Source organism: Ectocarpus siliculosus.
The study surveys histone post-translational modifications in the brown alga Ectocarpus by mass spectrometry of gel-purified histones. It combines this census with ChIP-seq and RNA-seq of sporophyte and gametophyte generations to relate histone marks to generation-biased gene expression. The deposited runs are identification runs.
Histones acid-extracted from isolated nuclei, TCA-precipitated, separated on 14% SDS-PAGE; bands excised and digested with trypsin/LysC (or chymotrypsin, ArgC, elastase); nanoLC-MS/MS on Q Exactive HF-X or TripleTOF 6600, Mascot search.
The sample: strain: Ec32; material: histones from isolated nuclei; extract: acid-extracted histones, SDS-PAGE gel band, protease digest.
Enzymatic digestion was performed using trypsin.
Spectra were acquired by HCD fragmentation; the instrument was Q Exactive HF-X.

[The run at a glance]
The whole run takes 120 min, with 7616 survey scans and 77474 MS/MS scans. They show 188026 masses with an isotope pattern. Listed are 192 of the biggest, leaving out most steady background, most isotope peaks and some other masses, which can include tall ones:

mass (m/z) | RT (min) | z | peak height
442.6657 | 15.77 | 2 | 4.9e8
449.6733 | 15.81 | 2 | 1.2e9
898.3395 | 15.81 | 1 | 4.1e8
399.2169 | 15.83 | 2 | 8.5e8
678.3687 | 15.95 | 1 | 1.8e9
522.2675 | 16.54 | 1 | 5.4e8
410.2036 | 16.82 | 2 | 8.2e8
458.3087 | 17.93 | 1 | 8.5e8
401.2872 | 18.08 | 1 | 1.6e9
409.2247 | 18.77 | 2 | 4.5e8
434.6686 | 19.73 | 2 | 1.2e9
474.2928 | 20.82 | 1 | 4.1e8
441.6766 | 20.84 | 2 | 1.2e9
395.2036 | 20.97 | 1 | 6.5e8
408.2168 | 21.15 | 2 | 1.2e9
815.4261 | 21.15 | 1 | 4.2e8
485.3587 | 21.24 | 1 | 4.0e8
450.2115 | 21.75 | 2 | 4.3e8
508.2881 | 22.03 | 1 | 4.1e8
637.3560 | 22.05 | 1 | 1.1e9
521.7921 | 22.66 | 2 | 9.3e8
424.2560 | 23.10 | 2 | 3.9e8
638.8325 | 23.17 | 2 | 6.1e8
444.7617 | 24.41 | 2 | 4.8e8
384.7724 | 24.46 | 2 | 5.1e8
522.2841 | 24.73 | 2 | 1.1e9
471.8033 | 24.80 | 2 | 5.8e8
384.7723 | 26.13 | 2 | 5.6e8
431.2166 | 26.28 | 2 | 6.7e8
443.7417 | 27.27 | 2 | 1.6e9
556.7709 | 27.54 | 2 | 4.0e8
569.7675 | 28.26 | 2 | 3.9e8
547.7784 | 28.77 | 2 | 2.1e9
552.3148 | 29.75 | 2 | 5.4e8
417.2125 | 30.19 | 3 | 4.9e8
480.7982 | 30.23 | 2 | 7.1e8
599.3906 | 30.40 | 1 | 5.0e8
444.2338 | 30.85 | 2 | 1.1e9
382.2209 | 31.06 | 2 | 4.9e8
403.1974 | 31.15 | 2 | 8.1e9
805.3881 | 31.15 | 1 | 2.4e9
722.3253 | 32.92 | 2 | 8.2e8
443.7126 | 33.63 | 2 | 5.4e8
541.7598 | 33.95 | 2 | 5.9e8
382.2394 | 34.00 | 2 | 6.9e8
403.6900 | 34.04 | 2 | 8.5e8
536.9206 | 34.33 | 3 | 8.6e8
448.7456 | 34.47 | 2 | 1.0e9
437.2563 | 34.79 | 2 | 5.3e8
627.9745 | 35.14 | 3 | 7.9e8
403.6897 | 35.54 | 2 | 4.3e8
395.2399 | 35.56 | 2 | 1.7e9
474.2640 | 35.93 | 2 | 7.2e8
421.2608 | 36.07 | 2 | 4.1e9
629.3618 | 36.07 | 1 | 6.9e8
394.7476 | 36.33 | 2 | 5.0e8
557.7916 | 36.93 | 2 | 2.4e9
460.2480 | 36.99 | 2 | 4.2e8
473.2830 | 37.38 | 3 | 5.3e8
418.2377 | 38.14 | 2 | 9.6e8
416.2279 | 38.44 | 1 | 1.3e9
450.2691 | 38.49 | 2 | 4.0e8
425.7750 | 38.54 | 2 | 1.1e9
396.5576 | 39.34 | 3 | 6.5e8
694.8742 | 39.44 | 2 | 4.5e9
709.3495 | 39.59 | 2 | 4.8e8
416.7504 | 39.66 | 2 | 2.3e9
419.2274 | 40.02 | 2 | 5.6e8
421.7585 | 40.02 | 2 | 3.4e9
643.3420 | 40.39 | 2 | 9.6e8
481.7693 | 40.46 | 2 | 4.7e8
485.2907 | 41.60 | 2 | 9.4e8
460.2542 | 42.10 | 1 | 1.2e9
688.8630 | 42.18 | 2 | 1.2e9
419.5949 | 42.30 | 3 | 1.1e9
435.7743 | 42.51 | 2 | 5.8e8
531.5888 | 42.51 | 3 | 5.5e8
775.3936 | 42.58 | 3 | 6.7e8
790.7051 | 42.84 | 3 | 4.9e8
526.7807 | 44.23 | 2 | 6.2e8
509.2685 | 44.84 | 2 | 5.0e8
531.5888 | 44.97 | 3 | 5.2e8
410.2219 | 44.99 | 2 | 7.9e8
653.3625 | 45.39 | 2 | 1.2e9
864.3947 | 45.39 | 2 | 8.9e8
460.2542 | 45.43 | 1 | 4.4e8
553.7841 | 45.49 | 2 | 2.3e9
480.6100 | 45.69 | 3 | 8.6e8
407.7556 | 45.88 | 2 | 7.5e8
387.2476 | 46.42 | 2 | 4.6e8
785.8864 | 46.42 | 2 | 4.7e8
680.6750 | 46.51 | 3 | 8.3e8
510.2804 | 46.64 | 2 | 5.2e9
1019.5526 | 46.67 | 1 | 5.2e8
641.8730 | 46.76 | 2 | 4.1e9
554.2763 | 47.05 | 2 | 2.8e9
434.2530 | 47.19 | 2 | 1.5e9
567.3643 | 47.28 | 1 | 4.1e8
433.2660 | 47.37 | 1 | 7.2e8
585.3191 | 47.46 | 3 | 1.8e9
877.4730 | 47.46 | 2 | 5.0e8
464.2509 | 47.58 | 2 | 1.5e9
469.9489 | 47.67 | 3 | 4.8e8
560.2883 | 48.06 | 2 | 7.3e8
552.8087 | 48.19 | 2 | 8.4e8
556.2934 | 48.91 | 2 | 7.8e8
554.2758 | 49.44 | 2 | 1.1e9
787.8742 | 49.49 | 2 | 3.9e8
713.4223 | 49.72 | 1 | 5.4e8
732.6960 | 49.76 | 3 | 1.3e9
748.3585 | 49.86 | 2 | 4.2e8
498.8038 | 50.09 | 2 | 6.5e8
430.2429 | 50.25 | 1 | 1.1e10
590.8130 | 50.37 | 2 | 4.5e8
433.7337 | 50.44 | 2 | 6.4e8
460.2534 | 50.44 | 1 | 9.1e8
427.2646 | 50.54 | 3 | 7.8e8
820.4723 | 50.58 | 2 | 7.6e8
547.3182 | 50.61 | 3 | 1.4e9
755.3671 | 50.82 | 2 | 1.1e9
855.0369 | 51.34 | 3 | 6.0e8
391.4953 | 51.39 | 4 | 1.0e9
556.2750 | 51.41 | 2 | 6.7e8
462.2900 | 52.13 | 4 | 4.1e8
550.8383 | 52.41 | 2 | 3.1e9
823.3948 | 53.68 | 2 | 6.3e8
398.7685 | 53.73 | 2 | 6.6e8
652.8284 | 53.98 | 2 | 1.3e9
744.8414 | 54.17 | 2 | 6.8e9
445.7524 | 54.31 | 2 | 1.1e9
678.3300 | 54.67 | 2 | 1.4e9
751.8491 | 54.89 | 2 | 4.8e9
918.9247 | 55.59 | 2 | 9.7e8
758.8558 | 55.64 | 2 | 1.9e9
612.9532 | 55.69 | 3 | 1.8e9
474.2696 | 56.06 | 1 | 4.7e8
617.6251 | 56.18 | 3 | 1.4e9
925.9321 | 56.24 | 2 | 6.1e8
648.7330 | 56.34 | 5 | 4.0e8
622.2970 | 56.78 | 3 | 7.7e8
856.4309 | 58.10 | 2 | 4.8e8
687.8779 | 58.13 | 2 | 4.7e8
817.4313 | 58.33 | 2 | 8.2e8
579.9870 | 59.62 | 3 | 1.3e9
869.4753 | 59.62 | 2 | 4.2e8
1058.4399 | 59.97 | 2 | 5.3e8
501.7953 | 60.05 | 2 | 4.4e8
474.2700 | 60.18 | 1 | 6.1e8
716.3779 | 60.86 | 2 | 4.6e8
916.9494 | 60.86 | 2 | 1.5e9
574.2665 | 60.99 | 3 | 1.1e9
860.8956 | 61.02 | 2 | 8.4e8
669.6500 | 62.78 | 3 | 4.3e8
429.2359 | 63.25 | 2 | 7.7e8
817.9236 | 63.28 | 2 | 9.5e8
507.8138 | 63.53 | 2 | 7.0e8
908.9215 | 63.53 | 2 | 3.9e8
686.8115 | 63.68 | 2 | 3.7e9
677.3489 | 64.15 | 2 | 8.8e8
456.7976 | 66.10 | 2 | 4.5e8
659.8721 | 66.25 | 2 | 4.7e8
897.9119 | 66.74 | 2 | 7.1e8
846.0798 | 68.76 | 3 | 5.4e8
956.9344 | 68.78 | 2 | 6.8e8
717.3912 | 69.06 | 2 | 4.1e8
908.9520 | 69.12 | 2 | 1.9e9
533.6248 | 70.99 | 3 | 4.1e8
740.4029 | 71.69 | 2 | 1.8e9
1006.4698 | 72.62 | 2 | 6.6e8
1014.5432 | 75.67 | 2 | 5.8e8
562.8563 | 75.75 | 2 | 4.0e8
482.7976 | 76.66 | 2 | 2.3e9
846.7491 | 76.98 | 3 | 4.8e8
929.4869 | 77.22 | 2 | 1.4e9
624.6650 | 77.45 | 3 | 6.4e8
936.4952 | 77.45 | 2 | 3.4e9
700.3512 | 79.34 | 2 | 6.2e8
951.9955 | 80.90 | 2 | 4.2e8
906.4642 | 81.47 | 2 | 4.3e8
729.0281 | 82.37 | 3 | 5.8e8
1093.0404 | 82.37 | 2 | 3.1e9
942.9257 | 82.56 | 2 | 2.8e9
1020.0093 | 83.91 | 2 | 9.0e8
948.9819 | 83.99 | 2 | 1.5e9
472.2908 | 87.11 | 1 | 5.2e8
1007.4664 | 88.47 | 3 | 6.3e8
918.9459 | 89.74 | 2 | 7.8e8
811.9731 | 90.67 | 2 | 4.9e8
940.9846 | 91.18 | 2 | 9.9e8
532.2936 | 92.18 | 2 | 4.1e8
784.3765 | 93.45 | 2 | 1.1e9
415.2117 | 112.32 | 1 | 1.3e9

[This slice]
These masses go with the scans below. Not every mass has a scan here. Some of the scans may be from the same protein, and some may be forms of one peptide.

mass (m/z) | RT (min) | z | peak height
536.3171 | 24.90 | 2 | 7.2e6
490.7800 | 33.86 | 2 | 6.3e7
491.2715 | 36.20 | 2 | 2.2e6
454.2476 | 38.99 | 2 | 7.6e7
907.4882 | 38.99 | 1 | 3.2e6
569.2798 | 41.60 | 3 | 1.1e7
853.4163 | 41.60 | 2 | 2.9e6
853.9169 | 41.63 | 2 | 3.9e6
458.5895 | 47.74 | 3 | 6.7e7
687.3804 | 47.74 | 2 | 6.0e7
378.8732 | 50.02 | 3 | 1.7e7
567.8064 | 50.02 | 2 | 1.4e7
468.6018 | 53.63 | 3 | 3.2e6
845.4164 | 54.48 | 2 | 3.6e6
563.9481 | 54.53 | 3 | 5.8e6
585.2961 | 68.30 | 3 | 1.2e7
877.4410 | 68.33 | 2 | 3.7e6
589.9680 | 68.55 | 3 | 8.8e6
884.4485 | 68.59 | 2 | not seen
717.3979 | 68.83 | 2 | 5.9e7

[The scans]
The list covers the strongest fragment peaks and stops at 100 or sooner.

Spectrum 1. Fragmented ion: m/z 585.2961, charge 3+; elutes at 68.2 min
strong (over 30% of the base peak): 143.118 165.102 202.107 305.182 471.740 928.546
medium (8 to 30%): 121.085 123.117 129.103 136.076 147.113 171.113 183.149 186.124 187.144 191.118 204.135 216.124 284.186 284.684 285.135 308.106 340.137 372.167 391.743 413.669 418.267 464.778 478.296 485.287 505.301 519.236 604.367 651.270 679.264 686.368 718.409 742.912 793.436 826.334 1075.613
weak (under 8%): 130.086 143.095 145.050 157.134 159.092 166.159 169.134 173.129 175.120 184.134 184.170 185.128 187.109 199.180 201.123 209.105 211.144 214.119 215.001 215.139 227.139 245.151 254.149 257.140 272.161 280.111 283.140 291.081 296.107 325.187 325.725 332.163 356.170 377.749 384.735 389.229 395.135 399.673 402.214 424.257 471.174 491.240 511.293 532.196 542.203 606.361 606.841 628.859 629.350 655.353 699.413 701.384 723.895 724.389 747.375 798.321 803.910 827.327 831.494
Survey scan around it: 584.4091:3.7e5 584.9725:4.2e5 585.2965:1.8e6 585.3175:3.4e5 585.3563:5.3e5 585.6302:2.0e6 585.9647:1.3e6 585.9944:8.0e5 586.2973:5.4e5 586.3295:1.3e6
What each peak is:
  147.113 y1
  204.135 y2
  305.182 y3
  418.267 y4
  505.301 y5
  604.367 y6
  718.409 y7
  831.494 y8
  928.546 y9
  464.778 y9^2
  1075.613 y10
  606.841 y11^2
  723.895 y13^2
  803.910 y14^2
  308.106 b2
  471.174 b3
  542.203 b4
  679.264 b5
  340.137 b5^2
  826.334 b6
  413.669 b6^2
  129.103 y1-18
  130.086 y1-17
  186.124 y2-18
  187.109 y2-17
  201.123 y4-17^2
  701.384 y7-17
  280.111 a2
  651.270 a5
  254.149 int. ITG-18
  272.161 int. ITG
  325.187 int. PIN
  356.170 int. AHF
  372.167 int. YAH
  395.135 int. C[Carbamidomethyl]YA
  424.257 int. PINV
  519.236 int. YAHF
  532.196 int. C[Carbamidomethyl]YAH
  136.076 Imm-Y
Peptide matches:
- FC[Carbamidomethyl]YAHFPINVSITGK: 99%
From: Large ribosomal subunit protein uL6 alpha-beta domain-containing protein (Esi_0010_0136, D8LC26)

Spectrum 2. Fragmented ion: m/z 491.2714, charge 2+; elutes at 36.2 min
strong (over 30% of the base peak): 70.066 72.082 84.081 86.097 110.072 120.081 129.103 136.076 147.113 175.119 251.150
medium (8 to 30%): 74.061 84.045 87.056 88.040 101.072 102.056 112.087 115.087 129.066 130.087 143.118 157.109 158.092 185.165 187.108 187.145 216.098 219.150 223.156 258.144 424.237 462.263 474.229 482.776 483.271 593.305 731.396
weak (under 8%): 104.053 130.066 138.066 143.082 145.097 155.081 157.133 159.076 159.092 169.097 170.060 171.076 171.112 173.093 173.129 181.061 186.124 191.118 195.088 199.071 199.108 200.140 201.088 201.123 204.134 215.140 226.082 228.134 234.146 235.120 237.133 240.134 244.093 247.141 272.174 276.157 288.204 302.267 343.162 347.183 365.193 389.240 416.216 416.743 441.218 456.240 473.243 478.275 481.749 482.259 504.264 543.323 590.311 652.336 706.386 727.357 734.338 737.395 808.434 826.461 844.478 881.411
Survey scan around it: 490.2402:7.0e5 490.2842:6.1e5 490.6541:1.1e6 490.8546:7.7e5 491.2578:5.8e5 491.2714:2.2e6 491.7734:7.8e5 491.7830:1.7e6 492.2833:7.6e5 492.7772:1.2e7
What each peak is:
  147.113 y1
  276.157 y2
  389.240 y3
  504.264 y4
  731.396 y6
  844.478 y7
  251.150 b2
  365.193 b3
  478.275 b4
  593.305 b5
  706.386 b6
  129.103 y1-18
  130.087 y1-17
  258.144 y2-18
  826.461 y7-18
  347.183 b3-18
  223.156 a2
  343.162 int. NLD
  84.081 Imm-K-17
  86.097 Imm-L/I
  87.056 Imm-N
  88.040 Imm-D
  110.072 Imm-H
Peptide matches:
- HLNLDLQ[Deamidated]K: 99%
From: Large ribosomal subunit protein uL6 alpha-beta domain-containing protein (Esi_0010_0136, D8LC26)

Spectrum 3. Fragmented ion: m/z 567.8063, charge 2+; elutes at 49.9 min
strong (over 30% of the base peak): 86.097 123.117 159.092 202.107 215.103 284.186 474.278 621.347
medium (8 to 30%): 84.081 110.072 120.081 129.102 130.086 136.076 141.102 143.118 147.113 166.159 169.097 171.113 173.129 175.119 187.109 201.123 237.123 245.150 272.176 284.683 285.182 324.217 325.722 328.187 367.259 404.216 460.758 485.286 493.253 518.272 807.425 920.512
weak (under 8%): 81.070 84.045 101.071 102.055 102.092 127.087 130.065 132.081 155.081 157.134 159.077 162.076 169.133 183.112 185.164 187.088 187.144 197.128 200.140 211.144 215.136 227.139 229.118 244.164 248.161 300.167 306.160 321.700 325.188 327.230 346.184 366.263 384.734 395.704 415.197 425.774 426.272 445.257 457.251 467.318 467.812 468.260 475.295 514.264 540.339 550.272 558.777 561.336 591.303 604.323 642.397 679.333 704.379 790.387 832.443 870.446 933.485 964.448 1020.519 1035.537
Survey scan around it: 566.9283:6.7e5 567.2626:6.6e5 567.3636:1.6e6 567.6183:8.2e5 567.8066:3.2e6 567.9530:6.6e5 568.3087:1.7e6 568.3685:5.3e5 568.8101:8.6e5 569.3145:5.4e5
What each peak is:
  147.113 y1
  474.278 y4
  621.347 y5
  807.425 y6
  404.216 y6^2
  920.512 y7
  460.758 y7^2
  1035.537 y8
  518.272 y8^2
  215.103 b2
  328.187 b3
  514.264 b4
  129.102 y1-18
  130.086 y1-17
  457.251 y4-17
  604.323 y5-17
  395.704 y6-17^2
  187.109 a2
  201.123 int. DL-28
  229.118 int. DL
  415.197 int. DLW
  84.081 Imm-K-17
  86.097 Imm-L/I
  120.081 Imm-F
  159.092 Imm-W
Peptide matches:
- VDLWFGNRK: 99%
From: Large ribosomal subunit protein uL6 alpha-beta domain-containing protein (Esi_0010_0136, D8LC26)

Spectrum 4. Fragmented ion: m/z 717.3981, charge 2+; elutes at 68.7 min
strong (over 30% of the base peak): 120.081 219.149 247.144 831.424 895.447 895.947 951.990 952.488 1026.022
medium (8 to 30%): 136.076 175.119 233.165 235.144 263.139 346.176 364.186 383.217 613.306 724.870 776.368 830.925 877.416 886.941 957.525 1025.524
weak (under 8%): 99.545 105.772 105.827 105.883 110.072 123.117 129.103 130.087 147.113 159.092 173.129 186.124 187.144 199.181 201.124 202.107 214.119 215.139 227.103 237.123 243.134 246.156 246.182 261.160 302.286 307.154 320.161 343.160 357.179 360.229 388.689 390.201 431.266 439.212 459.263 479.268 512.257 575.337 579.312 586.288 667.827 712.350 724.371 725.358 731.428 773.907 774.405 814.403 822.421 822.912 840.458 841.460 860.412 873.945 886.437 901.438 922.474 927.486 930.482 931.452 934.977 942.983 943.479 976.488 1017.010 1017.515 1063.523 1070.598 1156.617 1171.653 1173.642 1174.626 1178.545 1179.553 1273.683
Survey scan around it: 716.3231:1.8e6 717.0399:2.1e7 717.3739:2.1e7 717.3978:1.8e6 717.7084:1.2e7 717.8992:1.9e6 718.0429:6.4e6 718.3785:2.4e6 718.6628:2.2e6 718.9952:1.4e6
What each peak is:
  147.113 y1
  246.182 y2
  575.337 y5
  731.428 y7
  957.525 y9
  479.268 y9^2
  1070.598 y10
  1171.653 y11
  263.139 b2
  364.186 b3
  129.103 y1-18
  130.087 y1-17
  346.176 b3-18
  459.263 b4-18
  235.144 a2
  136.076 Imm-Y
Peptide matches:
- YVTIPEGVTIDVK: 99%
From: Large ribosomal subunit protein uL6 alpha-beta domain-containing protein (Esi_0010_0136, D8LC26)
Further peaks fit a co-eluting peptide: VFLENVIRDSVTYTEHAR (3+, m/z 717.04): y1 175.119, y2 246.156, b2 247.144, b3 360.229, y3 383.217, y4 512.257, y5 613.306, y6 776.368, y7 877.416, y8 976.488, y9 1063.523, y10 1178.545

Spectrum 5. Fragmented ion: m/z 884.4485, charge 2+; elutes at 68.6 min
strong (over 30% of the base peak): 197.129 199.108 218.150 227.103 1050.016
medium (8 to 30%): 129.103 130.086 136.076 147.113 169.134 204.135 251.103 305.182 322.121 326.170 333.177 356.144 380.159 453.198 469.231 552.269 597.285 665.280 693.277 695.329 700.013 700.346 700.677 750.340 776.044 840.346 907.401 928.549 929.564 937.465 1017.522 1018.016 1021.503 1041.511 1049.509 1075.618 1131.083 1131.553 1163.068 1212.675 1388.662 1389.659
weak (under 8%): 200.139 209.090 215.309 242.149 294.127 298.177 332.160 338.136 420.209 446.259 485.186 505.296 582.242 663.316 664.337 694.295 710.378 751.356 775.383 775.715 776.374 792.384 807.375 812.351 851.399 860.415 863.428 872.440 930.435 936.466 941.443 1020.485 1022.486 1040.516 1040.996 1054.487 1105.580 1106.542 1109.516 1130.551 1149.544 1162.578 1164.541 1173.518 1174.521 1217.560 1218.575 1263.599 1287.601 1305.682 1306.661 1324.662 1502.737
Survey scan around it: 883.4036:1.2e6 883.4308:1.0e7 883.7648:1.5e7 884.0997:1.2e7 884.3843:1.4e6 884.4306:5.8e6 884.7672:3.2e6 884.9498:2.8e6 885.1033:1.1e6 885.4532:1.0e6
Against scan 1, the neutral mass is about 14.02 Da heavier. Recurring here: scan 1's y1, y2, y3, y5, y9 and y10. Shifted by that mass: scan 1's b2 to 322.121, b3 to 485.186, b5 to 693.277, b6 to 840.346.
What each peak is:
  147.113 y1
  204.135 y2
  305.182 y3
  505.296 y5
  928.549 y9
  1075.618 y10
  1212.675 y11
  322.121 b2
  485.186 b3
  693.277 b5
  840.346 b6
  1164.541 b9
  1263.599 b10
  129.103 y1-18
  130.086 y1-17
  294.127 a2
  812.351 a6
  136.076 Imm-Y
Peptide matches:
- FC[Propionamide]YAHFPINVSITGK: 70%
From: Large ribosomal subunit protein uL6 alpha-beta domain-containing protein (Esi_0010_0136, D8LC26), if the peptide is right

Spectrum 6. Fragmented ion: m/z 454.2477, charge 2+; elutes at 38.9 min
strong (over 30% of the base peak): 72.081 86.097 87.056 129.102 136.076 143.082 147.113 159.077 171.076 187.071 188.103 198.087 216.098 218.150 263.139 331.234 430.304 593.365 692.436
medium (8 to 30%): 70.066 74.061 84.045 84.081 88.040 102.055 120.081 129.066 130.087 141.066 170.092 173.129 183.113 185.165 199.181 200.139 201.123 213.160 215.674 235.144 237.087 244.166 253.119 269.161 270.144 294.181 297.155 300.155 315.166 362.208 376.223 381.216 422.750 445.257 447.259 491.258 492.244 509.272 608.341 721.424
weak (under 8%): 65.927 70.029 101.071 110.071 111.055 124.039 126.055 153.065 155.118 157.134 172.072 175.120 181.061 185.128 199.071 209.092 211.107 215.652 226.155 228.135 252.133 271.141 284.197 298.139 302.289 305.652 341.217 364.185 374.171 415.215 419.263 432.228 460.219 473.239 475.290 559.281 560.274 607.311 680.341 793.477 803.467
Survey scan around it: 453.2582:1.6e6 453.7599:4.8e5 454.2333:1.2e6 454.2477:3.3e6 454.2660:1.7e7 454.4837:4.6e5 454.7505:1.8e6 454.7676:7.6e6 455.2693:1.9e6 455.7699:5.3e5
What each peak is:
  147.113 y1
  294.181 y2
  381.216 y3
  509.272 y4
  608.341 y5
  721.424 y6
  187.071 b2
  300.155 b3
  129.102 y1-18
  130.087 y1-17
  364.185 y3-17
  491.258 y4-18
  492.244 y4-17
  159.077 a2
  297.155 int. VQS-18
  315.166 int. VQS
  341.217 int. LVQ
  72.081 Imm-V
  84.045 Imm-E-18
  84.081 Imm-K-17
  86.097 Imm-L/I
  101.071 Imm-Q
  102.055 Imm-E
  120.081 Imm-F
Peptide matches:
- GELVQSFK: 99%
From: Large ribosomal subunit protein uL6 alpha-beta domain-containing protein (Esi_0010_0136, D8LC26)

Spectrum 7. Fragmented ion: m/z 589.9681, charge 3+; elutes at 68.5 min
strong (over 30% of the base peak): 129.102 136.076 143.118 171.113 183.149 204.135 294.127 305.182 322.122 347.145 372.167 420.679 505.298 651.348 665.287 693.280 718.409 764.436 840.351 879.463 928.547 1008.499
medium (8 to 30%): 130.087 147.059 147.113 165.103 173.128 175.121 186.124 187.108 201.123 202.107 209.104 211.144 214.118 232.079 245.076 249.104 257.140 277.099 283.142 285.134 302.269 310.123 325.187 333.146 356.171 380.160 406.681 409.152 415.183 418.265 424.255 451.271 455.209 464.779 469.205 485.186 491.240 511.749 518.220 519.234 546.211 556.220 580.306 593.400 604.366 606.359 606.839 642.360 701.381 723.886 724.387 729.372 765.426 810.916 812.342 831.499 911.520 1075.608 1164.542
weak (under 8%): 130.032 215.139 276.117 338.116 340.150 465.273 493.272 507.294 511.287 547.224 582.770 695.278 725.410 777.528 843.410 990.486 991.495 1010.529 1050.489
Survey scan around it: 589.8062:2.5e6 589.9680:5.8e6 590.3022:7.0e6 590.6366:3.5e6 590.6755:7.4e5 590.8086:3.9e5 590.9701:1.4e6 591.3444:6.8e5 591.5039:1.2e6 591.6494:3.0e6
Against scan 1, this peptide measures about 14.02 Da heavier. Recurring here: scan 1's y6, y7, y8, y9, y9^2, y10, y11^2 and y13^2. Shifted by that mass, divided by the ion's charge: scan 1's b2 to 322.122, b3 to 485.186, b4 to 556.220, b5 to 693.280, b5^2 to 347.145.
What each peak is:
  147.113 y1
  204.135 y2
  305.182 y3
  418.265 y4
  505.298 y5
  604.366 y6
  718.409 y7
  831.499 y8
  928.547 y9
  464.779 y9^2
  1075.608 y10
  606.839 y11^2
  642.360 y12^2
  723.886 y13^2
  810.916 y14^2
  322.122 b2
  485.186 b3
  556.220 b4
  693.280 b5
  347.145 b5^2
  840.351 b6
  420.679 b6^2
  469.205 b7^2
  1050.489 b8
  1164.542 b9
  582.770 b9^2
  129.102 y1-18
  130.087 y1-17
  186.124 y2-18
  187.108 y2-17
  201.123 y4-17^2
  701.381 y7-17
  911.520 y9-17
  294.127 a2
  665.287 a5
  183.149 int. PI-28
  209.104 int. AH
  211.144 int. PI
  214.118 int. NV
  215.139 int. IT
  257.140 int. HF-28
  285.134 int. HF
  310.123 int. C[Propionamide]Y-28
  325.187 int. PIN
  338.116 int. C[Propionamide]Y
  356.171 int. AHF
  372.167 int. YAH
  409.152 int. C[Propionamide]YA
  424.255 int. PINV
  511.287 int. PINVS
  519.234 int. YAHF
  546.211 int. C[Propionamide]YAH
  136.076 Imm-Y
  724.387 y13^2 iso1
Peptide matches:
- FC[Propionamide]YAHFPINVSITGK: 90%
From: Large ribosomal subunit protein uL6 alpha-beta domain-containing protein (Esi_0010_0136, D8LC26)

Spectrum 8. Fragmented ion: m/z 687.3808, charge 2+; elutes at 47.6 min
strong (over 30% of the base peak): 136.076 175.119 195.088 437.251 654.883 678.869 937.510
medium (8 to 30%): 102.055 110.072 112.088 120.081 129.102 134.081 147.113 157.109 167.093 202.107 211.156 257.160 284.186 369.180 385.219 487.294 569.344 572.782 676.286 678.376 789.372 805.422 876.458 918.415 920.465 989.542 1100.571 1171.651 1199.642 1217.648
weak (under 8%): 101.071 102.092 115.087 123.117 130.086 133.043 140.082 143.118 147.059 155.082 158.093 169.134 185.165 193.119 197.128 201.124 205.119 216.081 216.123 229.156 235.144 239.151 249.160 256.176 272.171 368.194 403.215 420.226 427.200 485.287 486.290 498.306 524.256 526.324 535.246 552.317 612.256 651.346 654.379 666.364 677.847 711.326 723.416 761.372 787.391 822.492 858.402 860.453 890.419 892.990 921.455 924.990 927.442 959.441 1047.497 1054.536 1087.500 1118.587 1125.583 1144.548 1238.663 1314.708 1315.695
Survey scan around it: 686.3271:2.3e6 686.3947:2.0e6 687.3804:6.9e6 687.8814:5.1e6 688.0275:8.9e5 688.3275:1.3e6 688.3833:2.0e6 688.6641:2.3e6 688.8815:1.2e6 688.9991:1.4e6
What each peak is:
  175.119 y1
  437.251 y3
  651.346 y5
  805.422 y7
  403.215 y7^2
  876.458 y8
  989.542 y9
  1118.587 y10
  1217.648 y11
  256.176 b2
  385.219 b3
  498.306 b4
  569.344 b5
  723.416 b7
  937.510 b9
  1100.571 b10
  1199.642 b11
  157.109 y1-18
  158.093 y1-17
  257.160 y2-17
  420.226 y3-17
  535.246 y4-17
  239.151 b2-17
  368.194 b3-17
  552.317 b5-17
  1171.651 a11
  678.376 precursor-18^2
  678.869 precursor-17^2
  155.082 int. PG
  369.180 int. PGVD
  102.055 Imm-E
  112.088 Imm-R-17
  136.076 Imm-Y
Peptide matches:
- RVELAPGVDYVR: 99%
From: Large ribosomal subunit protein uL6 alpha-beta domain-containing protein (Esi_0010_0136, D8LC26)

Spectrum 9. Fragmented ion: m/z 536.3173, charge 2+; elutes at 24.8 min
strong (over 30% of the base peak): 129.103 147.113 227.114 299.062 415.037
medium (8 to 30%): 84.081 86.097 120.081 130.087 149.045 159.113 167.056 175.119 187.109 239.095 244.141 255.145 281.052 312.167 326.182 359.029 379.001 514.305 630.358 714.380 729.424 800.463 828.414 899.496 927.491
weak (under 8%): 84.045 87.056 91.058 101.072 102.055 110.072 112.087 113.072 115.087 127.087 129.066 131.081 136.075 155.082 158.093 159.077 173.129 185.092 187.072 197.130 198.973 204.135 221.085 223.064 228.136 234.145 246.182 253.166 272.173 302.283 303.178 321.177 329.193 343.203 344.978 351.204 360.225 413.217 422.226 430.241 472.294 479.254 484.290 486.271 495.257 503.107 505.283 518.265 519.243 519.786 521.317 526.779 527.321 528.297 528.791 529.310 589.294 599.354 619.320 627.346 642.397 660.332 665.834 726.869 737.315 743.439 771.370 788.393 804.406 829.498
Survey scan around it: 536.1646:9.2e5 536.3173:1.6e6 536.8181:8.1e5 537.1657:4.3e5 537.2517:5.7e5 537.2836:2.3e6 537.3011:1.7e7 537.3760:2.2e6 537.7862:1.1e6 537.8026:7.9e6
What each peak is:
  175.119 y1
  272.173 y2
  329.193 y3
  430.241 y4
  529.310 y5
  630.358 y6
  729.424 y7
  244.141 b2
  642.397 b6
  743.439 b7
  800.463 b8
  158.093 y1-17
  255.145 y2-17
  312.167 y3-17
  413.217 y4-17
  484.290 y9-17^2
  227.114 b2-17
  326.182 b3-17
  112.087 Imm-R-17
Peptide matches:
- SRVVTVTGPR: 99%
From: Large ribosomal subunit protein uL6 alpha-beta domain-containing protein (Esi_0010_0136, D8LC26)
Further peaks fit a co-eluting peptide: LRSEIDNVK (2+, m/z 537.30): y1 147.113, y2 246.182, y3 360.225, b4 486.271, b5 599.354, b6 714.380, y7 804.406, b8 927.491

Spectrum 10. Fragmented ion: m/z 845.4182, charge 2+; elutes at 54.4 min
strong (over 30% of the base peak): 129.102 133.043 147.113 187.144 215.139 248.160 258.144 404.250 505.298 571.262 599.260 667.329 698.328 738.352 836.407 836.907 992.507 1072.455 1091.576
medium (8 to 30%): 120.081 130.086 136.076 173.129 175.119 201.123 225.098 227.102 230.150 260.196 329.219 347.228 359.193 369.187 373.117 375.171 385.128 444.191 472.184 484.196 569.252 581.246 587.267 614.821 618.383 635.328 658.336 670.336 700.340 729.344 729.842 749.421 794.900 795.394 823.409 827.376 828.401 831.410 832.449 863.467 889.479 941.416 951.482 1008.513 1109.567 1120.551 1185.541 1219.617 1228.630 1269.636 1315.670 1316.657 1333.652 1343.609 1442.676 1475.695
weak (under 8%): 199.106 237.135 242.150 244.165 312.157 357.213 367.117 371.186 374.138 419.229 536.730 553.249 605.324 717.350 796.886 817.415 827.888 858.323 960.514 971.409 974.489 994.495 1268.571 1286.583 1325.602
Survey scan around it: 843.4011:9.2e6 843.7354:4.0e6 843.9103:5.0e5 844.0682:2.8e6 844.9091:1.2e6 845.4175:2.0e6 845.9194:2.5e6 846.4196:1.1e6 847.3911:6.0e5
What each peak is:
  147.113 y1
  248.160 y2
  347.228 y3
  404.250 y4
  505.298 y5
  618.383 y6
  749.421 y7
  863.467 y8
  992.507 y9
  1091.576 y10
  1228.630 y11
  614.821 y11^2
  1315.670 y12
  658.336 y12^2
  1475.695 y13
  738.352 y13^2
  794.900 y14^2
  215.139 b2
  375.171 b3
  599.260 b5
  698.328 b6
  827.376 b7
  941.416 b8
  1072.455 b9
  536.730 b9^2
  1185.541 b10
  1286.583 b11
  1343.609 b12
  1442.676 b13
  129.102 y1-18
  130.086 y1-17
  230.150 y2-18
  329.219 y3-18
  974.489 y9-18
  729.344 y13-18^2
  729.842 y13-17^2
  444.191 b4-18
  581.246 b5-18
  1268.571 b11-18
  1325.602 b12-18
  187.144 a2
  571.262 a5
  670.336 a6
  836.407 precursor-18^2
  836.907 precursor-17^2
  173.129 int. VT-28
  201.123 int. VT
  225.098 int. SH
  237.135 int. HV
  258.144 int. TGV
  359.193 int. TGVT
  367.117 int. C[Carbamidomethyl]SH-18
  385.128 int. C[Carbamidomethyl]SH
  484.196 int. C[Carbamidomethyl]SHV
  133.043 Imm-C(cam)
Peptide matches:
- TIC[Carbamidomethyl]SHVENMITGVTK: 99%
From: Large ribosomal subunit protein uL6 alpha-beta domain-containing protein (Esi_0010_0136, D8LC26)

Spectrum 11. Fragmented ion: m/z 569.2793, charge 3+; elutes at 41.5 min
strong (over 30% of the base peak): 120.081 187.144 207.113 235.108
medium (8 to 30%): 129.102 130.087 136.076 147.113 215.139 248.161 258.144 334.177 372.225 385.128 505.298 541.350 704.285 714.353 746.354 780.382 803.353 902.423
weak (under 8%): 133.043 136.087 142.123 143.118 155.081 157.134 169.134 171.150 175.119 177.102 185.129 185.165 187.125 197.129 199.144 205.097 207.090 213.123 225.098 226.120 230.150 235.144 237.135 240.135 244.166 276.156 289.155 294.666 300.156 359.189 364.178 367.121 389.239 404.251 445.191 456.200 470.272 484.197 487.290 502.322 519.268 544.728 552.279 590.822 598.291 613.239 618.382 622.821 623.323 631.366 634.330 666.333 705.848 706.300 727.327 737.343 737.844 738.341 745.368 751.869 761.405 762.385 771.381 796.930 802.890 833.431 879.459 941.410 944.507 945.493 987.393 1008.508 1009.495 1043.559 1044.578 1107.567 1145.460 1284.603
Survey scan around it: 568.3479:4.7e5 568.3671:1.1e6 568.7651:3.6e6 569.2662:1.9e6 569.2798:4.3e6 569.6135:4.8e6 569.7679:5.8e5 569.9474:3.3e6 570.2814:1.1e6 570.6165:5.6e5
Against scan 10, this peptide measures about 15.99 Da heavier. Recurring here: that scan's b2, b8, y1, y2, y4, y5 and y6. Moved by the same mass, divided by the ion's charge: scan 10's b9^2 to 544.728, y8 to 879.459, y9 to 1008.508, y10 to 1107.567, y11^2 to 622.821.
What each peak is:
  147.113 y1
  248.161 y2
  404.251 y4
  505.298 y5
  618.382 y6
  879.459 y8
  1008.508 y9
  1107.567 y10
  622.821 y11^2
  666.333 y12^2
  746.354 y13^2
  802.890 y14^2
  215.139 b2
  941.410 b8
  544.728 b9^2
  129.102 y1-18
  130.087 y1-17
  230.150 y2-18
  487.290 y5-18
  944.507 y9-64
  590.822 y11-64^2
  714.353 y13-64^2
  737.343 y13-18^2
  737.844 y13-17^2
  197.129 b2-18
  187.144 a2
  240.135 int. TGV-18
  258.144 int. TGV
  367.121 int. C[Carbamidomethyl]SH-18
  385.128 int. C[Carbamidomethyl]SH
  484.197 int. C[Carbamidomethyl]SHV
  133.043 Imm-C(cam)
  623.323 y11^2 iso1
  738.341 y13-17^2 iso1
Peptide matches:
- TIC[Carbamidomethyl]SHVENM[Oxidation]ITGVTK: 99%
From: Large ribosomal subunit protein uL6 alpha-beta domain-containing protein (Esi_0010_0136, D8LC26)

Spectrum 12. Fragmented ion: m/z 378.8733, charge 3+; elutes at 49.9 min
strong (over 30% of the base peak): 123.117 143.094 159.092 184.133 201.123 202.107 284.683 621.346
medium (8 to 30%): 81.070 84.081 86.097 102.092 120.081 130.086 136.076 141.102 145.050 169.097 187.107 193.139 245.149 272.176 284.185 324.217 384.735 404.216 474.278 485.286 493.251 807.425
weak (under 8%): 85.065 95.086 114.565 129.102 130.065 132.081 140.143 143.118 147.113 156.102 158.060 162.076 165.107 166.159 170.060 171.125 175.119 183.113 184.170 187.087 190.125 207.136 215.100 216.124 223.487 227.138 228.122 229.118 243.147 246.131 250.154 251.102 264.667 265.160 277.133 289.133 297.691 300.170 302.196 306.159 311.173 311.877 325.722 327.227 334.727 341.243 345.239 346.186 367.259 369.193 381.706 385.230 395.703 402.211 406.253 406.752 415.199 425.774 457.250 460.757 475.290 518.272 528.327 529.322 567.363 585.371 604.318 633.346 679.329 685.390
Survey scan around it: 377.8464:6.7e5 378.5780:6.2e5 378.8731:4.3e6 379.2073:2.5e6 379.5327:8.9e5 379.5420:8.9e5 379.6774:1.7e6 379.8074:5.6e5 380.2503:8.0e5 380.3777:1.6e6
The same neutral mass as scan 3, in a different charge state and at about the same time. Shared peaks include scan 3's b2, y1, y4, y5, y6, y6^2, y7^2 and y8^2.
What each peak is:
  147.113 y1
  474.278 y4
  621.346 y5
  311.173 y5^2
  807.425 y6
  404.216 y6^2
  460.757 y7^2
  518.272 y8^2
  215.100 b2
  129.102 y1-18
  130.086 y1-17
  457.250 y4-17
  604.318 y5-17
  395.703 y6-17^2
  187.107 a2
  415.199 int. DLW
  84.081 Imm-K-17
  86.097 Imm-L/I
  120.081 Imm-F
  159.092 Imm-W
Peptide matches:
- VDLWFGNRK: 99%
From: Large ribosomal subunit protein uL6 alpha-beta domain-containing protein (Esi_0010_0136, D8LC26)

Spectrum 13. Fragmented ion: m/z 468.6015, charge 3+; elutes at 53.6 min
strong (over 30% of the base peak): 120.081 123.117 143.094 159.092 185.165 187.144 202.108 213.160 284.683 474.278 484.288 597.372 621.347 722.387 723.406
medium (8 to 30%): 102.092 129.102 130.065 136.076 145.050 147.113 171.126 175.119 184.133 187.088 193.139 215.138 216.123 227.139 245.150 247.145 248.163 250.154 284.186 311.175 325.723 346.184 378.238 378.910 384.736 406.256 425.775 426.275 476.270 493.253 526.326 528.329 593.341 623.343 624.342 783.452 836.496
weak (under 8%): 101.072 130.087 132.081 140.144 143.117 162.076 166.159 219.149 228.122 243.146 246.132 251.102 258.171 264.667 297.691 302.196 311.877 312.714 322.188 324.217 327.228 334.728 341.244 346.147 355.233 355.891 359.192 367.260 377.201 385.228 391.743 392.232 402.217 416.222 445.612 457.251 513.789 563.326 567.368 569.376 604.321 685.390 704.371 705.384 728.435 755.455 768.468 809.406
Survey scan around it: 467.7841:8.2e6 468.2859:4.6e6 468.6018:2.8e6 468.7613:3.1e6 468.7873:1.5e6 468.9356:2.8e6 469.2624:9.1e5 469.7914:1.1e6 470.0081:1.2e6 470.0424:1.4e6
Compared with scan 12, the neutral mass is about 269.18 Da heavier. Shared peaks include that scan's y1, y4, y5 and y5^2. Moved by the same mass: scan 12's b2 to 484.288 (b4 here).
What each peak is:
  147.113 y1
  474.278 y4
  621.347 y5
  311.175 y5^2
  484.288 b4
  597.372 b5
  783.452 b6
  392.232 b6^2
  129.102 y1-18
  130.087 y1-17
  457.251 y4-17
  604.321 y5-17
  569.376 a5
  755.455 a6
  120.081 Imm-F
  159.092 Imm-W
Peptide matches:
- LRVDLWFGNRK: 75%
From: Large ribosomal subunit protein uL6 alpha-beta domain-containing protein (Esi_0010_0136, D8LC26), if the peptide is right

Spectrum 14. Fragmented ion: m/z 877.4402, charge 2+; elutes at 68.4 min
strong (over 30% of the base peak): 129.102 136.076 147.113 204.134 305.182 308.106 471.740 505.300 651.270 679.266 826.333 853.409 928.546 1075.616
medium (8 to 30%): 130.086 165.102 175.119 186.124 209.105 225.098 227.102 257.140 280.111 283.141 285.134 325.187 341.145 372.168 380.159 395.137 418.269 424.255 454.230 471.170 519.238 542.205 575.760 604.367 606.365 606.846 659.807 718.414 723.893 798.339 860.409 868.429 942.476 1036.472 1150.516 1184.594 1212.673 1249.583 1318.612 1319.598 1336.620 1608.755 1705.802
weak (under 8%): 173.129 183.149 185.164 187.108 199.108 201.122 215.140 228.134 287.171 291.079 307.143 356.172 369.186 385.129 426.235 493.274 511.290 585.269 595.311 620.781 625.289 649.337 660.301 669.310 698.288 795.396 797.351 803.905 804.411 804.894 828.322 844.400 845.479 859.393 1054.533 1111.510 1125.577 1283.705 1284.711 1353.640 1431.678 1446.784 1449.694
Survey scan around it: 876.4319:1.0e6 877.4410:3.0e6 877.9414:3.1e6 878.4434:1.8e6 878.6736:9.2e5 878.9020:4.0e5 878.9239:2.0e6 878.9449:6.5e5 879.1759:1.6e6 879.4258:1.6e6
The same neutral mass as scan 1, at another charge and at about the same time. The peaks in common include that scan's y5, y6, y7, y9, y10, y11^2, y13^2 and y14^2.
What each peak is:
  147.113 y1
  204.134 y2
  305.182 y3
  418.269 y4
  505.300 y5
  604.367 y6
  718.414 y7
  928.546 y9
  1075.616 y10
  1212.673 y11
  606.846 y11^2
  1283.705 y12
  1446.784 y13
  723.893 y13^2
  803.905 y14^2
  308.106 b2
  471.170 b3
  542.205 b4
  679.266 b5
  826.333 b6
  1036.472 b8
  1150.516 b9
  575.760 b9^2
  1249.583 b10
  625.289 b10^2
  1336.620 b11
  1449.694 b12
  129.102 y1-18
  130.086 y1-17
  186.124 y2-18
  187.108 y2-17
  287.171 y3-18
  1318.612 b11-18
  1319.598 b11-17
  659.807 b11-18^2
  660.301 b11-17^2
  1431.678 b12-18
  280.111 a2
  651.270 a5
  798.339 a6
  868.429 precursor-18^2
  173.129 int. SI-28
  201.122 int. SI
  209.105 int. AH
  215.140 int. IT
  228.134 int. IN
  257.140 int. HF-28
  285.134 int. HF
  325.187 int. PIN
  356.172 int. AHF
  372.168 int. YAH
  395.137 int. C[Carbamidomethyl]YA
  424.255 int. PINV
  511.290 int. PINVS
  519.238 int. YAHF
  136.076 Imm-Y
  804.411 y14^2 iso1
  1284.711 y12 iso1
Peptide matches:
- FC[Carbamidomethyl]YAHFPINVSITGK: 99%
From: Large ribosomal subunit protein uL6 alpha-beta domain-containing protein (Esi_0010_0136, D8LC26)

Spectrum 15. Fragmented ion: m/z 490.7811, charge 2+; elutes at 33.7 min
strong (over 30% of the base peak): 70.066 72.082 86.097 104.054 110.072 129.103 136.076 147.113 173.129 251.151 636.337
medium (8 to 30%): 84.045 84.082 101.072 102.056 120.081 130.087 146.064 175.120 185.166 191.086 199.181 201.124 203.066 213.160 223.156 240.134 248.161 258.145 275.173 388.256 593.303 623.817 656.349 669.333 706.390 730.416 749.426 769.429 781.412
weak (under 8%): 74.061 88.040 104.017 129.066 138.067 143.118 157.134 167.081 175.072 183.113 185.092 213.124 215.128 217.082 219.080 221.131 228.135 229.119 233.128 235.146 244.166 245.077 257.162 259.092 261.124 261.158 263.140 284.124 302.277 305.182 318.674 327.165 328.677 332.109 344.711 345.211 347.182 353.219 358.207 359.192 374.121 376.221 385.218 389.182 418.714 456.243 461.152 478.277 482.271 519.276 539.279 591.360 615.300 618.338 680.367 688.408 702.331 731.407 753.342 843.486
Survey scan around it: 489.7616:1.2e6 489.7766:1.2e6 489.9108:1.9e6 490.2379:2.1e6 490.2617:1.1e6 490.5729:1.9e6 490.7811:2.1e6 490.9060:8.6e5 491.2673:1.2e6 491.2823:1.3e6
Relative to scan 2, this peptide measures about 0.98 Da lighter. Recurring here: that scan's b2, b4, b5, b6 and y1. Shifted by that mass: that scan's y2 to 275.173, y3 to 388.256, y6 to 730.416, y7 to 843.486.
What each peak is:
  147.113 y1
  275.173 y2
  388.256 y3
  730.416 y6
  843.486 y7
  251.151 b2
  478.277 b4
  593.303 b5
  706.390 b6
  129.103 y1-18
  130.087 y1-17
  257.162 y2-18
  258.145 y2-17
  347.182 b3-18
  223.156 a2
  482.271 precursor-17^2
  456.243 int. LNLD
  84.045 Imm-Q-17
  84.082 Imm-K-17
  86.097 Imm-L/I
  88.040 Imm-D
  101.072 Imm-Q
  110.072 Imm-H
Peptide matches:
- HLNLDLQK: 99%
From: Large ribosomal subunit protein uL6 alpha-beta domain-containing protein (Esi_0010_0136, D8LC26)

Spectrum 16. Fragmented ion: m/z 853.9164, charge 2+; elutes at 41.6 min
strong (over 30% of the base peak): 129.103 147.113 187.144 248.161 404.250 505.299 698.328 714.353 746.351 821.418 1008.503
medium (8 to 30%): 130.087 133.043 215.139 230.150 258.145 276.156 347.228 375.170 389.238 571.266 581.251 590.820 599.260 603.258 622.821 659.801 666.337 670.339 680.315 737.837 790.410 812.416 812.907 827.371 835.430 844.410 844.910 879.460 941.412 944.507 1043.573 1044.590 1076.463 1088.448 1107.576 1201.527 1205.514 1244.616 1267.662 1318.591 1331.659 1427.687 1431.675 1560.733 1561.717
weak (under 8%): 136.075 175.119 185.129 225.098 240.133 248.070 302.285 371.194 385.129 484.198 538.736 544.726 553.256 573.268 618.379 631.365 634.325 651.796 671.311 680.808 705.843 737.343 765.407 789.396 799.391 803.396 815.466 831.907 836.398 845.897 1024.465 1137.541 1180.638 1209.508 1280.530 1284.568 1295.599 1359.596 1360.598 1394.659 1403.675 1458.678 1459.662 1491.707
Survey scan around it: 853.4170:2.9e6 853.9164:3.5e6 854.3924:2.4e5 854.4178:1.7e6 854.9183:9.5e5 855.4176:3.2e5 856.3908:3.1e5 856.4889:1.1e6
What each peak is:
  147.113 y1
  248.161 y2
  347.228 y3
  404.250 y4
  505.299 y5
  618.379 y6
  879.460 y8
  1008.503 y9
  1107.576 y10
  1244.616 y11
  622.821 y11^2
  1331.659 y12
  666.337 y12^2
  1491.707 y13
  746.351 y13^2
  215.139 b2
  375.170 b3
  599.260 b5
  698.328 b6
  827.371 b7
  941.412 b8
  1088.448 b9
  544.726 b9^2
  1201.527 b10
  651.796 b11^2
  1359.596 b12
  1458.678 b13
  129.103 y1-18
  130.087 y1-17
  230.150 y2-18
  815.466 y8-64
  944.507 y9-64
  1043.573 y10-64
  1180.638 y11-64
  590.820 y11-64^2
  1267.662 y12-64
  1427.687 y13-64
  714.353 y13-64^2
  737.343 y13-18^2
  737.837 y13-17^2
  581.251 b5-18
  1137.541 b10-64
  1284.568 b11-18
  1295.599 b12-64
  187.144 a2
  571.266 a5
  821.418 precursor-64^2
  844.410 precursor-18^2
  844.910 precursor-17^2
  225.098 int. SH
  240.133 int. TGV-18
  248.070 int. C[Carbamidomethyl]S
  258.145 int. TGV
  385.129 int. C[Carbamidomethyl]SH
  484.198 int. C[Carbamidomethyl]SHV
  133.043 Imm-C(cam)
  1360.598 b12 iso1
Peptide matches:
- TIC[Carbamidomethyl]SHVENM[Oxidation]ITGVTK via the M+1 peak: 99%
From: Large ribosomal subunit protein uL6 alpha-beta domain-containing protein (Esi_0010_0136, D8LC26)

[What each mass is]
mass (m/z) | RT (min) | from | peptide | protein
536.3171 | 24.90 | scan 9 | SRVVTVTGPR | Large ribosomal subunit protein uL6 alpha-beta domain-containing protein (D8LC26)
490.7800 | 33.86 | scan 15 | HLNLDLQK | Large ribosomal subunit protein uL6 alpha-beta domain-containing protein (D8LC26)
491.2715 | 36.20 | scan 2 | HLNLDLQ[Deamidated]K | Large ribosomal subunit protein uL6 alpha-beta domain-containing protein (D8LC26)
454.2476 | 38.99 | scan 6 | GELVQSFK | Large ribosomal subunit protein uL6 alpha-beta domain-containing protein (D8LC26)
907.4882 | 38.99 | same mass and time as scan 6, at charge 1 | GELVQSFK | Large ribosomal subunit protein uL6 alpha-beta domain-containing protein (D8LC26)
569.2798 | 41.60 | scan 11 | TIC[Carbamidomethyl]SHVENM[Oxidation]ITGVTK | Large ribosomal subunit protein uL6 alpha-beta domain-containing protein (D8LC26)
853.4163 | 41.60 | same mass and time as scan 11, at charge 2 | TIC[Carbamidomethyl]SHVENM[Oxidation]ITGVTK | Large ribosomal subunit protein uL6 alpha-beta domain-containing protein (D8LC26)
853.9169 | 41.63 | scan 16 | TIC[Carbamidomethyl]SHVENM[Oxidation]ITGVTK via the M+1 peak | Large ribosomal subunit protein uL6 alpha-beta domain-containing protein (D8LC26)
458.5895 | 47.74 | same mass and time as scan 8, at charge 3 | RVELAPGVDYVR | Large ribosomal subunit protein uL6 alpha-beta domain-containing protein (D8LC26)
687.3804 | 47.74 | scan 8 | RVELAPGVDYVR | Large ribosomal subunit protein uL6 alpha-beta domain-containing protein (D8LC26)
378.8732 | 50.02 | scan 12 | VDLWFGNRK | Large ribosomal subunit protein uL6 alpha-beta domain-containing protein (D8LC26)
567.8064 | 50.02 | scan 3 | VDLWFGNRK | Large ribosomal subunit protein uL6 alpha-beta domain-containing protein (D8LC26)
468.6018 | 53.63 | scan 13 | LRVDLWFGNRK (uncertain) | Large ribosomal subunit protein uL6 alpha-beta domain-containing protein (D8LC26), if the peptide is right
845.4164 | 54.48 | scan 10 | TIC[Carbamidomethyl]SHVENMITGVTK | Large ribosomal subunit protein uL6 alpha-beta domain-containing protein (D8LC26)
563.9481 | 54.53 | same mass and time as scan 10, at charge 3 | TIC[Carbamidomethyl]SHVENMITGVTK | Large ribosomal subunit protein uL6 alpha-beta domain-containing protein (D8LC26)
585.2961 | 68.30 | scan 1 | FC[Carbamidomethyl]YAHFPINVSITGK | Large ribosomal subunit protein uL6 alpha-beta domain-containing protein (D8LC26)
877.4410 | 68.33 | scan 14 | FC[Carbamidomethyl]YAHFPINVSITGK | Large ribosomal subunit protein uL6 alpha-beta domain-containing protein (D8LC26)
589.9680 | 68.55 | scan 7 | FC[Propionamide]YAHFPINVSITGK | Large ribosomal subunit protein uL6 alpha-beta domain-containing protein (D8LC26)
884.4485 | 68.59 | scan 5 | FC[Propionamide]YAHFPINVSITGK (uncertain) | Large ribosomal subunit protein uL6 alpha-beta domain-containing protein (D8LC26), if the peptide is right
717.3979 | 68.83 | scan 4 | YVTIPEGVTIDVK | Large ribosomal subunit protein uL6 alpha-beta domain-containing protein (D8LC26)

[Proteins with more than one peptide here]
- Scans 1, 2, 3, 4, 6, 7, 8, 9, 10, 11, 12, 14, 15 and 16: 8 peptides of Large ribosomal subunit protein uL6 alpha-beta domain-containing protein (Esi_0010_0136, D8LC26). These scans cover residues 9-47, 55-63, 70-84, 92-106 and 121-132 of its 189 residues. Scans 5 and 13 may belong here too.